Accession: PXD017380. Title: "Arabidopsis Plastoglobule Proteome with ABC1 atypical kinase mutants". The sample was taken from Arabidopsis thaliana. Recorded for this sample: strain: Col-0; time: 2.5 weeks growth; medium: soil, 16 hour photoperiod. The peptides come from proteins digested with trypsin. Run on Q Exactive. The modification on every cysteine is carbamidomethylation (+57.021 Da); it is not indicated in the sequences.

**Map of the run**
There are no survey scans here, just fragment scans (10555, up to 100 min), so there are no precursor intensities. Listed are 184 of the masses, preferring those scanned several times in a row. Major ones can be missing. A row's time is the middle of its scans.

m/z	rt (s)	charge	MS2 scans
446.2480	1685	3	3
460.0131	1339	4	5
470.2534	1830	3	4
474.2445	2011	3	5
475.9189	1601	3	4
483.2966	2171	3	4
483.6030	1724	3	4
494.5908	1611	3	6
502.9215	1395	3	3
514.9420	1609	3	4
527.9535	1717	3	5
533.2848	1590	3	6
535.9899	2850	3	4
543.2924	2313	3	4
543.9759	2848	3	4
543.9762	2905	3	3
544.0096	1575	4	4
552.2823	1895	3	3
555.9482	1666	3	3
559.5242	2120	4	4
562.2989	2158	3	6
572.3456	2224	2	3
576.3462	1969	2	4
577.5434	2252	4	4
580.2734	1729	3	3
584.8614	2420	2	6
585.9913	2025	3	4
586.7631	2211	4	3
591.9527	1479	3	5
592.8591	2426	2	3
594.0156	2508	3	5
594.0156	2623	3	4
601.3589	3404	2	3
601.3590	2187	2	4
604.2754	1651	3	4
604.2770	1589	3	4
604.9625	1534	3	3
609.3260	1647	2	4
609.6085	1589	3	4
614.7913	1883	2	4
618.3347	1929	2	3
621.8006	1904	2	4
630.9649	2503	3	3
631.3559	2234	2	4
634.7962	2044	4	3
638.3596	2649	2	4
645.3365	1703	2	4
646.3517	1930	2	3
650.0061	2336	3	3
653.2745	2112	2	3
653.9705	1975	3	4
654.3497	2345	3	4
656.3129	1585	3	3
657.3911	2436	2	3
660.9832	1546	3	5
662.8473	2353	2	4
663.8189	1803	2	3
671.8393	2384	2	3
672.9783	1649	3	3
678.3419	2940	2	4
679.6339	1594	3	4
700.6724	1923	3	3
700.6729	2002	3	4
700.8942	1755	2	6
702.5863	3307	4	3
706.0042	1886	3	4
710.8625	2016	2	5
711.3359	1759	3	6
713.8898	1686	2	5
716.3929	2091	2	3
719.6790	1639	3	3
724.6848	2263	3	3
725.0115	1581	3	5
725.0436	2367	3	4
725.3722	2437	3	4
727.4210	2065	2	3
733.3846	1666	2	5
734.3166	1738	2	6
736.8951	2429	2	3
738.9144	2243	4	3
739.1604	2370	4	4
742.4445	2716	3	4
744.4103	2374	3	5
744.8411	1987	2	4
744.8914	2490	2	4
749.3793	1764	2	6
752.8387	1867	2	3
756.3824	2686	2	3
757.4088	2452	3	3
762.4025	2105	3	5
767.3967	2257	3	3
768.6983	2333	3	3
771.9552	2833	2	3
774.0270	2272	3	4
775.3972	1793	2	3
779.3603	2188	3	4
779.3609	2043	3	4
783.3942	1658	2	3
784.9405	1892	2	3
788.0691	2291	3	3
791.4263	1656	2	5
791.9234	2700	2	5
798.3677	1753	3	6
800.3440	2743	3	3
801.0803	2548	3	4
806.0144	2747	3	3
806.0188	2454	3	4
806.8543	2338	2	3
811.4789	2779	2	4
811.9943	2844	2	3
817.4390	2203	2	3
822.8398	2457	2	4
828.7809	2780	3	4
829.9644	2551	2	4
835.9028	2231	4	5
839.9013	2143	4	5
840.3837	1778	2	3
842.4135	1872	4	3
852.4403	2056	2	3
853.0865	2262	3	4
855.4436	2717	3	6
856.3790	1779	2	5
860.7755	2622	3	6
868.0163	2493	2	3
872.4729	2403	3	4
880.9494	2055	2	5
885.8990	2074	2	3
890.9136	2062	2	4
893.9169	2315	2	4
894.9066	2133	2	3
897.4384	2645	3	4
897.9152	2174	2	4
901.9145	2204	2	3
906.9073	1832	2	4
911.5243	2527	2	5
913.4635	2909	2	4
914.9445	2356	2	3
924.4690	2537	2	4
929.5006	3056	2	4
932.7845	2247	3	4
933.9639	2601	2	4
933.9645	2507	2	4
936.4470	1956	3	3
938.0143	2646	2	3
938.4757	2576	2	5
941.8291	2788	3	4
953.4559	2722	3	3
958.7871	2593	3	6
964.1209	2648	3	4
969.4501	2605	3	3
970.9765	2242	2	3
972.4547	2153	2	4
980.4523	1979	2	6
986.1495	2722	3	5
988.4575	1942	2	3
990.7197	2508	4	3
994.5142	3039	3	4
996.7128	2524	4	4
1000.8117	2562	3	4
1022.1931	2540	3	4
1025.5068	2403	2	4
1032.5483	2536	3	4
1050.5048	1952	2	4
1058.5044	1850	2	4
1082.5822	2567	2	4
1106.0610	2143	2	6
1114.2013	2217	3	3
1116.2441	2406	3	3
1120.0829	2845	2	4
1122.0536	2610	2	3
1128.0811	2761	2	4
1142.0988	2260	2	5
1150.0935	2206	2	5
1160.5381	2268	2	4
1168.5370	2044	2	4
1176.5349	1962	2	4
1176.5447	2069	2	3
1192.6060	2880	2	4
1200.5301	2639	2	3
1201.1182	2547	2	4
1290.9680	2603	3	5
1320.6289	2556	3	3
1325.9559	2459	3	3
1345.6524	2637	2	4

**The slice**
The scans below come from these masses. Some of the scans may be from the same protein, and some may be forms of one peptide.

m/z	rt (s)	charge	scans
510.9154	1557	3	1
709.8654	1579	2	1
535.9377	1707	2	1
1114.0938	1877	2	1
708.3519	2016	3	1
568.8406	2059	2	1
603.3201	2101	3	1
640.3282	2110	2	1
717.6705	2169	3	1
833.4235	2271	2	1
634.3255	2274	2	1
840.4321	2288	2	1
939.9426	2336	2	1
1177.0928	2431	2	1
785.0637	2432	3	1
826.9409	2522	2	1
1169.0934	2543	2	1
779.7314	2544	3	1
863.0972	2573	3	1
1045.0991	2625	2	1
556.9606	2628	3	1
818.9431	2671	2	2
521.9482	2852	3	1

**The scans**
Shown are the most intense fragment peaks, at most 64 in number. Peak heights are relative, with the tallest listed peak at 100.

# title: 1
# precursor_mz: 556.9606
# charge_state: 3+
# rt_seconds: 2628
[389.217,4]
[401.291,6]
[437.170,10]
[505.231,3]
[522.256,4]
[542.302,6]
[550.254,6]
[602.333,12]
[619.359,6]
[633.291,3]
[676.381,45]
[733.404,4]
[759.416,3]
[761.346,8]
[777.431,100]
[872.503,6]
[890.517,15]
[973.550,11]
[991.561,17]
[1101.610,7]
First choice: SGYELQTLTGW(diox)LLR (prob. 0.90)
Protein: Fructose-1,6-bisphosphatase 1, chloroplastic (CFBP1, P25851)
Peak assignments: 401.291: y3 +LLR | 619.359: y4 +W(diox) | 676.381: y5 +G | 777.431: y6 +T | 389.217: y6++ | 890.517: y7 +L | 991.561: y8 +T | 437.170: b4 | 550.254: b5 +L | 602.333: y4-NH3 | 759.416: y6-H2O | 872.503: y7-H2O | 973.550: y8-H2O | 1101.610: y9-H2O | 761.346: b7-H2O | 522.256: a5

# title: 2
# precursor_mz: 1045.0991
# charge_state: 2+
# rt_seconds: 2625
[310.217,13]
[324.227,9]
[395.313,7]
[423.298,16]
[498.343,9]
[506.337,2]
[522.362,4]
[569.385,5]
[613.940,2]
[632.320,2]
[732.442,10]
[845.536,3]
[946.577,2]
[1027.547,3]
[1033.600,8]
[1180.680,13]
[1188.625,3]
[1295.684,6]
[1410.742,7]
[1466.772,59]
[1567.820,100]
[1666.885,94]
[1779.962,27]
First choice: VPLIVTGNDFSTLYAPLIR (prob. 0.99)
Protein: Ribulose bisphosphate carboxylase/oxygenase activase, chloroplastic (At1g73110, A0A5S9WTY3)
Peak assignments: 498.343: y4 | 569.385: y5 +A | 732.442: y6 +Y | 845.536: y7 +L | 946.577: y8 +T | 1033.600: y9 +S | 1180.680: y10 +F | 1295.684: y11 +D | 1466.772: y13 +GN | 1567.820: y14 +T | 1666.885: y15 +V | 1779.962: y16 +I | 310.217: b3 +VPL | 423.298: b4 +I | 522.362: b5 +V | 324.227: int. PLI

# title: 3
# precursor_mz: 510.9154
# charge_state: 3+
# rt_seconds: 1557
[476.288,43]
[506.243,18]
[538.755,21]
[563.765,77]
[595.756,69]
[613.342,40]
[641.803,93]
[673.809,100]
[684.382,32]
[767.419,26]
First choice: ALGVDEDM(ox)AHTSIR (prob. 0.90)
Protein: Cysteine desulfurase, mitochondrial (NIFS1, O49543)
Peak assignments: 476.288: y4 | 613.342: y5 +H | 684.382: y6 +A | 595.756: y10++ | 673.809: y12++ +GV | 767.419: y7-CH4SO | 563.765: y10-CH4SO++

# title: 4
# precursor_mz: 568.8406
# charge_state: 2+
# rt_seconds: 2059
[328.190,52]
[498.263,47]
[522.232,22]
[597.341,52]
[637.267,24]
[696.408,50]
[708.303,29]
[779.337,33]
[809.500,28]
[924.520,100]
First choice: LVDLVVPEPR (prob. 0.99)
Protein: ATP-sulfurylase 3, chloroplastic (APS3, O23324)
Peak assignments: 597.341: y5 | 696.408: y6 +V | 809.500: y7 +L | 924.520: y8 +D | 328.190: b3 +LVD

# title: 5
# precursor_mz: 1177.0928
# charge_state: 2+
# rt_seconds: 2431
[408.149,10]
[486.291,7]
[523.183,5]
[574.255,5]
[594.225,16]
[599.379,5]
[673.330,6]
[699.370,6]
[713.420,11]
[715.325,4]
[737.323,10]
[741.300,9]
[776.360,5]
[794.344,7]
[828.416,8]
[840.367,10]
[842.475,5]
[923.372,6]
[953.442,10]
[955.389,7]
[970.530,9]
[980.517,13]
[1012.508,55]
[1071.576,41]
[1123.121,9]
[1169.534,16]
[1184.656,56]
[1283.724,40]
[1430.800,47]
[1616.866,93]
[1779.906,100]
First choice: TLDPM(ox)YGEFVLTQENIEIPK (prob. 0.85); alternatively TLDP(ox)MYGEFVLTQENIEIPK (prob. 0.15)
These differ only in where the modification sits.
Protein: Fructose-1,6-bisphosphatase 1, chloroplastic (CFBP1, P25851)
Peak assignments, assuming the first: 486.291: y4 | 599.379: y5 +I | 713.420: y6 +N | 842.475: y7 +E | 970.530: y8 +Q | 1071.576: y9 +T | 1184.656: y10 +L | 1283.724: y11 +V | 1430.800: y12 +F | 1616.866: y14 +GE | 1779.906: y15 +Y | 1012.508: y17++ +PM(ox) | 574.255: b5 | 737.323: b6 +Y | 794.344: b7 +G | 923.372: b8 +E | 1169.534: b10 +FV | 980.517: y17-CH4SO++ | 594.225: int. PM(ox)YGE

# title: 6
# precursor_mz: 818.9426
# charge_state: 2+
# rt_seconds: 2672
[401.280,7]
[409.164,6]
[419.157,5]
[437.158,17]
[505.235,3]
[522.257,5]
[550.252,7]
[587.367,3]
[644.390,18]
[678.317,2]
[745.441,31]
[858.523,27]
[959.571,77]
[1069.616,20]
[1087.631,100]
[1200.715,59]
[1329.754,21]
Against scan 1, the neutral mass is about 31.99 Da lighter. The peaks in common include scan 1's b5. Shifted by that mass: scan 1's y4 to 587.367, y5 to 644.390, y6 to 745.441, y7 to 858.523, y8 to 959.571.
First choice: SGYELQTLTGWLLR (prob. 0.99)
Protein: Fructose-1,6-bisphosphatase 1, chloroplastic (CFBP1, P25851)
Peak assignments: 587.367: y4 | 644.390: y5 +G | 745.441: y6 +T | 858.523: y7 +L | 959.571: y8 +T | 1087.631: y9 +Q | 1200.715: y10 +L | 1329.754: y11 +E | 550.252: b5 | 678.317: b6 +Q | 1069.616: y9-H2O | 419.157: b4-H2O | 522.257: a5

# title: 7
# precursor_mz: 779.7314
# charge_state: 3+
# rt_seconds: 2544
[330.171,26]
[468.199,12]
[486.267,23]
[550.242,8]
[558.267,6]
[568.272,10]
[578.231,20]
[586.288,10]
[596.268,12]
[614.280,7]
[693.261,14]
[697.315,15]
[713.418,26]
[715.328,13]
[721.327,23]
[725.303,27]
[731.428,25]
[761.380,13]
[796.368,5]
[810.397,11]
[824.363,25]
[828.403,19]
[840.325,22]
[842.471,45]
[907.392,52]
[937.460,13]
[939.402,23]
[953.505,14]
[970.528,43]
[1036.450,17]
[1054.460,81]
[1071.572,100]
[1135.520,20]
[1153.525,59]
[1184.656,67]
Relative to scan 5, this peptide measures about 16.00 Da lighter. Recurring here: that scan's y6, y7, y8, y9 and y10. Shifted by that mass: scan 5's b5 to 558.267, b6 to 721.327, b8 to 907.392, b10 to 1153.525.
First choice: TLDPMYGEFVLTQENIEIPK (prob. 0.99)
Protein: Fructose-1,6-bisphosphatase 1, chloroplastic (CFBP1, P25851)
Peak assignments: 713.418: y6 | 842.471: y7 +E | 970.528: y8 +Q | 1071.572: y9 +T | 1184.656: y10 +L | 330.171: b3 +TLD | 558.267: b5 +PM | 721.327: b6 +Y | 907.392: b8 +GE | 1054.460: b9 +F | 1153.525: b10 +V | 953.505: y8-NH3 | 1036.450: b9-H2O | 1135.520: b10-H2O | 578.231: int. PMYGE | 725.303: int. PMYGEF

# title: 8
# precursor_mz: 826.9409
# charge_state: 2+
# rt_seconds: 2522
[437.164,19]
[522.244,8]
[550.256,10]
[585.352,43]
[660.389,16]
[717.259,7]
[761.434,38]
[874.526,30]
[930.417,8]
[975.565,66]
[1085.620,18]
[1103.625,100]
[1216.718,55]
First choice: SGYELQTLTGW(ox)LLR (prob. 0.35)
Protein: Fructose-1,6-bisphosphatase 1, chloroplastic (CFBP1, P25851), if the peptide is right
Peak assignments: 660.389: y5 | 761.434: y6 +T | 874.526: y7 +L | 975.565: y8 +T | 1103.625: y9 +Q | 1216.718: y10 +L | 437.164: b4 | 550.256: b5 +L | 585.352: y4-H2O | 1085.620: y9-H2O

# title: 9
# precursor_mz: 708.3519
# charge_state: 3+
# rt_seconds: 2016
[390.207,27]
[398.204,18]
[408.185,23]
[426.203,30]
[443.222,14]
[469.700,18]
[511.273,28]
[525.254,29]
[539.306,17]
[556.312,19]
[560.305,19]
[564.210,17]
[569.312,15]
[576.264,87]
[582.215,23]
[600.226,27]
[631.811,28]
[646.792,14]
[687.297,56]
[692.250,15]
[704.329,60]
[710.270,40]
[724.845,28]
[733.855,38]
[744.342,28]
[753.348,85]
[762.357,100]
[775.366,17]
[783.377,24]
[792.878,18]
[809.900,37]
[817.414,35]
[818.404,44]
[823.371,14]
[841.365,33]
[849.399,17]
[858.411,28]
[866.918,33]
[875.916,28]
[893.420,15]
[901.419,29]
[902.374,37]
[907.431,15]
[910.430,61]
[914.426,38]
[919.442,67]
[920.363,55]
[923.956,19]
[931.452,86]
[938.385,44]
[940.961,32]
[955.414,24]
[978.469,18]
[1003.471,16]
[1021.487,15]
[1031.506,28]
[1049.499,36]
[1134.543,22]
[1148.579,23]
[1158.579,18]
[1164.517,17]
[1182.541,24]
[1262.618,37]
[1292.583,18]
First choice: AGISNLTGVQGAVNIQGEDQK with an aluminium ion in place of three protons (+23.958 Da); the site is not settled (prob. 0.40)
Protein: Fructose-1,6-bisphosphatase 1, chloroplastic (CFBP1, P25851), if the peptide is right
Peak assignments: 390.207: y3 +DQK | 600.226: y5 +GE(al) | 841.365: y7 +IQ | 955.414: y8 +N | 1182.541: y11 +GAV | 733.855: y14++ +GVQ | 443.222: b5 | 556.312: b6 +L | 582.215: y5-H2O | 710.270: y6-H2O | 823.371: y7-H2O | 938.385: y8-NH3 | 469.700: y8-NH3++ | 1164.517: y11-H2O | 1292.583: y12-H2O | 646.792: y12-H2O++ | 724.845: y14-H2O++ | 775.366: y15-H2O++ | 426.203: b5-NH3

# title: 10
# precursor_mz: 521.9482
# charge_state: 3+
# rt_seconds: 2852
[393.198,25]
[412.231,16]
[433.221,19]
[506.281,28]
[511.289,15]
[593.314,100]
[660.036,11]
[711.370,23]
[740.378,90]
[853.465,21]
First choice: TNPVVAEIFSLMSR (prob. 0.90)
Protein: Magnesium-protoporphyrin IX monomethyl ester [oxidative] cyclase, chloroplastic (CRD1, Q9M591)
Peak assignments: 393.198: y3 +MSR | 506.281: y4 +L | 593.314: y5 +S | 740.378: y6 +F | 853.465: y7 +I | 511.289: b5 | 711.370: b7 +AE

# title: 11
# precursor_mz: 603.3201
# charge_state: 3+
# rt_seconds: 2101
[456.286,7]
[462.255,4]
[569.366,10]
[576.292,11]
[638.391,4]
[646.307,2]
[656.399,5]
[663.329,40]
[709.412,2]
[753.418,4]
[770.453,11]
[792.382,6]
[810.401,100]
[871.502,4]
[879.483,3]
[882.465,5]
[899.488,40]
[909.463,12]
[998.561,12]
First choice: KLDVISNEVFSNCLR(me) (prob. 0.85)
Protein: Fructose-1,6-bisphosphatase 1, chloroplastic (CFBP1, P25851)
Peak assignments: 462.255: y3 +CLR(me) | 576.292: y4 +N | 663.329: y5 +S | 810.401: y6 +F | 909.463: y7 +V | 456.286: b4 | 569.366: b5 +I | 656.399: b6 +S | 770.453: b7 +N | 899.488: b8 +E | 998.561: b9 +V | 646.307: y5-NH3 | 792.382: y6-H2O | 638.391: b6-H2O | 753.418: b7-NH3 | 882.465: b8-NH3

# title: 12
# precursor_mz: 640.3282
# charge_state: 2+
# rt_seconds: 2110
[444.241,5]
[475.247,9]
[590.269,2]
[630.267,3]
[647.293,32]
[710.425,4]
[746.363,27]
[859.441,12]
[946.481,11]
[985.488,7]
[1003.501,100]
First choice: YIGSLVGDFH(ox)R (prob. 0.70)
Protein: Fructose-1,6-bisphosphatase 1, chloroplastic (CFBP1, P25851), if the peptide is right
Peak assignments: 475.247: y3 +FH(ox)R | 590.269: y4 +D | 647.293: y5 +G | 746.363: y6 +V | 859.441: y7 +L | 946.481: y8 +S | 1003.501: y9 +G | 630.267: y5-NH3 | 985.488: y9-H2O

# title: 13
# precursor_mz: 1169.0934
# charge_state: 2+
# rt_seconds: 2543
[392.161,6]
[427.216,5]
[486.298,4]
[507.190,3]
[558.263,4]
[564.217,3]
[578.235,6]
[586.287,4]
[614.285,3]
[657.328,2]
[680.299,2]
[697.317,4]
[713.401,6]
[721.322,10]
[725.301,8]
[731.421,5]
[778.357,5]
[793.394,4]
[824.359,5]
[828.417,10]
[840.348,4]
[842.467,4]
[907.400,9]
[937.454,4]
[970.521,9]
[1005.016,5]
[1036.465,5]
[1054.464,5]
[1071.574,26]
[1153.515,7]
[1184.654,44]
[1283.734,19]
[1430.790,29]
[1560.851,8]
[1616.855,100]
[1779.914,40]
Same neutral mass as scan 7, at another charge and at about the same time. Shared peaks include scan 7's b6, b8, b9, b10, y7, y8, y9 and y10.
First choice: TLDPMYGEFVLTQENIEIPK (prob. 0.99)
Protein: Fructose-1,6-bisphosphatase 1, chloroplastic (CFBP1, P25851)
Peak assignments: 486.298: y4 | 842.467: y7 +ENI | 970.521: y8 +Q | 1071.574: y9 +T | 1184.654: y10 +L | 1283.734: y11 +V | 1430.790: y12 +F | 1616.855: y14 +GE | 1779.914: y15 +Y | 427.216: b4 | 558.263: b5 +M | 721.322: b6 +Y | 778.357: b7 +G | 907.400: b8 +E | 1054.464: b9 +F | 1153.515: b10 +V | 1036.465: b9-H2O | 507.190: int. DPMY | 725.301: int. PMYGEF

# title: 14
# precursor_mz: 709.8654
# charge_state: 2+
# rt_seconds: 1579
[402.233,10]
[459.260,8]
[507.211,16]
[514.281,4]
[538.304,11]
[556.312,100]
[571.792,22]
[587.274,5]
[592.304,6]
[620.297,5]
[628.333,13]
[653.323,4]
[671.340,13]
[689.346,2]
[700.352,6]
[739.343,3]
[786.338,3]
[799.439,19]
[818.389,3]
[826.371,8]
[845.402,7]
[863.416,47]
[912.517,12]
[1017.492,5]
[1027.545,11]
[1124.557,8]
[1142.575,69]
First choice: YIDDLKDPGPTGK (prob. 0.99)
Protein: Fructose-1,6-bisphosphatase 1, chloroplastic (CFBP1, P25851)
Peak assignments: 402.233: y4 | 459.260: y5 +G | 556.312: y6 +P | 671.340: y7 +D | 799.439: y8 +K | 912.517: y9 +L | 1027.545: y10 +D | 514.281: y10++ | 1142.575: y11 +D | 571.792: y11++ | 628.333: y12++ +I | 507.211: b4 | 620.297: b5 +L | 863.416: b7 +KD | 1017.492: b9 +PG | 538.304: y6-H2O | 653.323: y7-H2O | 1124.557: y11-H2O | 845.402: b7-H2O | 592.304: a5

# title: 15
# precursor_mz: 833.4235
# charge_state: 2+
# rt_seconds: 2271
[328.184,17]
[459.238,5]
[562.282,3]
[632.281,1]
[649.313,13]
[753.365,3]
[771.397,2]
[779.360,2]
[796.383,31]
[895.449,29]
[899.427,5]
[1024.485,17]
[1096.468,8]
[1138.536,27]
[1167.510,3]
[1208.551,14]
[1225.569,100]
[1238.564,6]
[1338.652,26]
First choice: LDVISNEVFSNCLR (prob. 0.99)
Protein: Fructose-1,6-bisphosphatase 1, chloroplastic (CFBP1, P25851)
Peak assignments: 562.282: y4 | 649.313: y5 +S | 796.383: y6 +F | 895.449: y7 +V | 1024.485: y8 +E | 1138.536: y9 +N | 1225.569: y10 +S | 1338.652: y11 +I | 328.184: b3 +LDV | 771.397: b7 | 632.281: y5-NH3 | 779.360: y6-NH3 | 1208.551: y10-NH3

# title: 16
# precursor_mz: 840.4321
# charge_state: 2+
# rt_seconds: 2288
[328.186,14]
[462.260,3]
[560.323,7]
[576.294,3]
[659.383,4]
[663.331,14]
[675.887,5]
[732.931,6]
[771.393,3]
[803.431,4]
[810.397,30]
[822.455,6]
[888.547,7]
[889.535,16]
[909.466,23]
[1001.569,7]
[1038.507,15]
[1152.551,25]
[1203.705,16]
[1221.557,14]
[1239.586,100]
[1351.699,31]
Against scan 15, this peptide measures about 14.02 Da heavier. Shared peaks include scan 15's b3 and b7. Shifted by that mass: scan 15's y4 to 576.294, y5 to 663.331, y6 to 810.397, y7 to 909.466, y8 to 1038.507.
First choice: LDVISNEVFSNCLR(me) (prob. 0.85)
Protein: Fructose-1,6-bisphosphatase 1, chloroplastic (CFBP1, P25851)
Peak assignments: 576.294: y4 | 663.331: y5 +S | 810.397: y6 +F | 909.466: y7 +V | 1038.507: y8 +E | 1152.551: y9 +N | 1239.586: y10 +S | 328.186: b3 +LDV | 771.393: b7

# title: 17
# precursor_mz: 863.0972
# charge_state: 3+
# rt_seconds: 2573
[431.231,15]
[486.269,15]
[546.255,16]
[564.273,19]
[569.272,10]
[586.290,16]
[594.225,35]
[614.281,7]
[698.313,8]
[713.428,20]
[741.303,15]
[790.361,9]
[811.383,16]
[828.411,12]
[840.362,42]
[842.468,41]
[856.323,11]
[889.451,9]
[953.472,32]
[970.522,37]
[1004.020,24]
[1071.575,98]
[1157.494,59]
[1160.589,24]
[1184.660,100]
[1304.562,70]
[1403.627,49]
Relative to scan 5, this peptide measures about 234.10 Da heavier. The peaks in common include that scan's y6, y7, y8, y9 and y10. Moved by the same mass: scan 5's b8 to 1157.494 (b10 here), b10 to 1403.627 (b12 here).
First choice: SFTLDPM(ox)YGEFVLTQENIEIPK (prob. 0.75); alternatively SFTLDP(ox)MYGEFVLTQENIEIPK (prob. 0.15)
These differ only in where the modification sits.
Protein: Fructose-1,6-bisphosphatase 1, chloroplastic (CFBP1, P25851)
Peak assignments, assuming the first: 713.428: y6 | 842.468: y7 +E | 970.522: y8 +Q | 1071.575: y9 +T | 1184.660: y10 +L | 564.273: b5 | 1157.494: b10 | 1304.562: b11 +F | 1403.627: b12 +V | 431.231: b4-H2O | 546.255: b5-H2O | 790.361: b7-H2O | 594.225: int. PM(ox)YGE

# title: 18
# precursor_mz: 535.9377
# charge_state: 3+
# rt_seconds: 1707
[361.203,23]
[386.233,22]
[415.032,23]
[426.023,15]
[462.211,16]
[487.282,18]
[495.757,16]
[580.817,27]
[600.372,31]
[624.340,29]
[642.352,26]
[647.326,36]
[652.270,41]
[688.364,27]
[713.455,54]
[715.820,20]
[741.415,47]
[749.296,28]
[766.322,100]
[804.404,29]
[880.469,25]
First choice: EKLDGVVVNGSMDSR (prob. 0.90)
Protein: Cysteine desulfurase, mitochondrial (NIFS1, O49543)
Peak assignments: 652.270: y6 | 766.322: y7 +N | 642.352: b6 | 741.415: b7 +V | 749.296: y7-NH3 | 624.340: b6-H2O

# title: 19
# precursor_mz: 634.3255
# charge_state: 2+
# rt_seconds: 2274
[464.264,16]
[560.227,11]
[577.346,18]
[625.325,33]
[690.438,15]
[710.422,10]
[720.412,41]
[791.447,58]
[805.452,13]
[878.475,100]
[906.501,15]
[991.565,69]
First choice: EM(ox)LSAIFDVAR (prob. 0.90)
Protein: Aspartate carbamoyltransferase, chloroplastic (PYRB, P49077)
Peak assignments: 720.412: y6 | 791.447: y7 +A | 878.475: y8 +S | 991.565: y9 +L | 625.325: precursor-H2O++

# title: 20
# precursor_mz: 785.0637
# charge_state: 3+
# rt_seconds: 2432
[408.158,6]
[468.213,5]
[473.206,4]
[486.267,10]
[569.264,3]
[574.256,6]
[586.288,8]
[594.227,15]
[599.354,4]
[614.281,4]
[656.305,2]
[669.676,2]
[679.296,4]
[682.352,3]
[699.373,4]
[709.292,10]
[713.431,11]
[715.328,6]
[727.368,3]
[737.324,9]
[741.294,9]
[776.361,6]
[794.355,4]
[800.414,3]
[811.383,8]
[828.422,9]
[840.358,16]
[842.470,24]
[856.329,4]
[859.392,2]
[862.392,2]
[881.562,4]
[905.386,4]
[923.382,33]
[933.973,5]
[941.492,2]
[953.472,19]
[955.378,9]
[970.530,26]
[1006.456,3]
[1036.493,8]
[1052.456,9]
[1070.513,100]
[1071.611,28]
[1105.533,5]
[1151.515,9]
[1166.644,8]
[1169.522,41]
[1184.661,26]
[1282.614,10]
The same neutral mass as scan 5, at another charge and at about the same time. The peaks in common include that scan's b5, b6, b8, b10, y6, y7, y8 and y10.
First choice: TLDPM(ox)YGEFVLTQENIEIPK (prob. 0.80); alternatively TLDP(ox)MYGEFVLTQENIEIPK (prob. 0.10)
These differ only in where the modification sits.
Protein: Fructose-1,6-bisphosphatase 1, chloroplastic (CFBP1, P25851)
Peak assignments, assuming the first: 713.431: y6 | 842.470: y7 +E | 970.530: y8 +Q | 1184.661: y10 +LT | 574.256: b5 | 737.324: b6 +Y | 923.382: b8 +GE | 1169.522: b10 +FV | 1282.614: b11 +L | 1166.644: y10-H2O | 859.392: b8-CH4SO | 905.386: b8-H2O | 1006.456: b9-CH4SO | 1052.456: b9-H2O | 1105.533: b10-CH4SO | 1151.515: b10-H2O | 473.206: int. TQEN | 594.227: int. PM(ox)YGE | 741.294: int. PM(ox)YGEF

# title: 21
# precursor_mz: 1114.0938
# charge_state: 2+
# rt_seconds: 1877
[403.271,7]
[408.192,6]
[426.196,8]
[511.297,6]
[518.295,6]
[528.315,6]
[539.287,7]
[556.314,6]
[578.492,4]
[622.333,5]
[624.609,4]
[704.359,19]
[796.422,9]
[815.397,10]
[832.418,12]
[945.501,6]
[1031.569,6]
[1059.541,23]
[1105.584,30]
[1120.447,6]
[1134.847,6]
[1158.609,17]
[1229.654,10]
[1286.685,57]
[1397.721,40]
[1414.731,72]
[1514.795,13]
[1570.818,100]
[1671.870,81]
First choice: AGISNLTGVQGAVNIQGEDQKK (prob. 0.99)
Protein: Fructose-1,6-bisphosphatase 1, chloroplastic (CFBP1, P25851)
Peak assignments: 403.271: y3 +QKK | 518.295: y4 +D | 704.359: y6 +GE | 832.418: y7 +Q | 945.501: y8 +I | 1059.541: y9 +N | 1158.609: y10 +V | 1229.654: y11 +A | 1286.685: y12 +G | 1414.731: y13 +Q | 1570.818: y15 +GV | 1671.870: y16 +T | 556.314: b6 | 815.397: y7-NH3 | 1397.721: y13-NH3 | 426.196: b5-NH3 | 539.287: b6-NH3 | 796.422: b9-NH3 | 528.315: a6 | 1105.584: precursor-NH3++

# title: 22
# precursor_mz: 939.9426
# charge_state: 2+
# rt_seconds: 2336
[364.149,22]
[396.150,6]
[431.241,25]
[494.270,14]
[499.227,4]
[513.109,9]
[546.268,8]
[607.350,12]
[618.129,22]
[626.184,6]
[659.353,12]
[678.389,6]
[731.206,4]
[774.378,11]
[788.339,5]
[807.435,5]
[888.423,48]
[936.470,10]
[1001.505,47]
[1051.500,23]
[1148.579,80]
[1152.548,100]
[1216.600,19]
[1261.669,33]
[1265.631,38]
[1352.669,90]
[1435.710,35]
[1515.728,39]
First choice: AEYYSITDEEALEAFK (prob. 0.99)
Protein: Tryptophan synthase beta chain 1, chloroplastic (TSB1, P14671)
Peak assignments: 494.270: y4 | 607.350: y5 +L | 678.389: y6 +A | 807.435: y7 +E | 936.470: y8 +E | 1051.500: y9 +D | 1152.548: y10 +T | 1265.631: y11 +I | 1352.669: y12 +S | 1515.728: y13 +Y | 364.149: b3 +AEY

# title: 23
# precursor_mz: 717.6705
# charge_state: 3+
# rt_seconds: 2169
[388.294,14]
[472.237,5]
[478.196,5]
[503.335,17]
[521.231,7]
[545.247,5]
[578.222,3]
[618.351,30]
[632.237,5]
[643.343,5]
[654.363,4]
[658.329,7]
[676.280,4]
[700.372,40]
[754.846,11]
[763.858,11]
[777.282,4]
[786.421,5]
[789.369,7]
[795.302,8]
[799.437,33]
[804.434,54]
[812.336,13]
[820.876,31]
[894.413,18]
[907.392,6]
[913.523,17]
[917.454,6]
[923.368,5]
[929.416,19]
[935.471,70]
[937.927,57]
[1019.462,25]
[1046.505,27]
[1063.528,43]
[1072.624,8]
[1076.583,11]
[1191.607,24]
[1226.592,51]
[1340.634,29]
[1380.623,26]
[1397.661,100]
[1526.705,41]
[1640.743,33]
First choice: IYSFNEGNYQMWDDKLK (prob. 0.99)
Protein: Fructose-1,6-bisphosphatase 1, chloroplastic (CFBP1, P25851)
Peak assignments: 388.294: y3 +KLK | 618.351: y5 +DD | 804.434: y6 +W | 935.471: y7 +M | 1063.528: y8 +Q | 1226.592: y9 +Y | 1340.634: y10 +N | 1397.661: y11 +G | 1526.705: y12 +E | 763.858: y12++ | 1640.743: y13 +N | 820.876: y13++ | 894.413: y14++ +F | 937.927: y15++ +S | 1019.462: y16++ +Y | 786.421: y6-H2O | 917.454: y7-H2O | 1046.505: y8-NH3 | 1380.623: y11-NH3 | 754.846: y12-H2O++ | 929.416: y15-NH3++ | 907.392: b8-H2O | 478.196: int. SFNE

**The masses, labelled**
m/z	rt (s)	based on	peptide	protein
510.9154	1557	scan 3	ALGVDEDM(ox)AHTSIR	NIFS1
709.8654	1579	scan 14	YIDDLKDPGPTGK	CFBP1
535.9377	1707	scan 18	EKLDGVVVNGSMDSR	NIFS1
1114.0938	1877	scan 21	AGISNLTGVQGAVNIQGEDQKK	CFBP1
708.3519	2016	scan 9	AGISNLTGVQGAVNIQGEDQK and an aluminium ion in place of three protons (+23.958 Da), position not fixed by the fragments (only a guess)	CFBP1, if the peptide is right
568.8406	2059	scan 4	LVDLVVPEPR	APS3
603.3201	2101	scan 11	KLDVISNEVFSNCLR(me)	CFBP1
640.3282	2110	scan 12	YIGSLVGDFH(ox)R (uncertain)	CFBP1, if the peptide is right
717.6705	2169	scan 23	IYSFNEGNYQMWDDKLK	CFBP1
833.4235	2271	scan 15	LDVISNEVFSNCLR	CFBP1
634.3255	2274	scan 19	EM(ox)LSAIFDVAR	PYRB
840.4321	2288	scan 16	LDVISNEVFSNCLR(me)	CFBP1
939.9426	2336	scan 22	AEYYSITDEEALEAFK	TSB1
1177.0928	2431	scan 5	TLDPM(ox)YGEFVLTQENIEIPK (site uncertain)	CFBP1
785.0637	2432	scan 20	TLDPM(ox)YGEFVLTQENIEIPK (site uncertain)	CFBP1
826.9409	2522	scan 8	SGYELQTLTGW(ox)LLR (only a guess)	CFBP1, if the peptide is right
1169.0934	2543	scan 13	TLDPMYGEFVLTQENIEIPK	CFBP1
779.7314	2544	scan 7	TLDPMYGEFVLTQENIEIPK	CFBP1
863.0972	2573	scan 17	SFTLDPM(ox)YGEFVLTQENIEIPK (site uncertain)	CFBP1
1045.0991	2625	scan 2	VPLIVTGNDFSTLYAPLIR	Ribulose bisphosphate carboxylase/oxygenase activase, chloroplastic (A0A5S9WTY3)
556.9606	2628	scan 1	SGYELQTLTGW(diox)LLR	CFBP1
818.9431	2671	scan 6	SGYELQTLTGWLLR	CFBP1
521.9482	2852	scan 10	TNPVVAEIFSLMSR	CRD1

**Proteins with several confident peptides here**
- Scans 1, 5, 6, 7, 11, 13, 14, 15, 16, 17, 20, 21 and 23: 8 peptides of Fructose-1,6-bisphosphatase 1, chloroplastic (CFBP1, P25851). These scans cover residues 76-89, 121-156, 268-289, 293-309 and 311-323 of its 417 residues. Scans 8, 9 and 12 may belong here too.
- Scans 3 and 18: 2 peptides of Cysteine desulfurase, mitochondrial (NIFS1, O49543). These scans cover residues 331-345 and 390-403 of its 453 residues.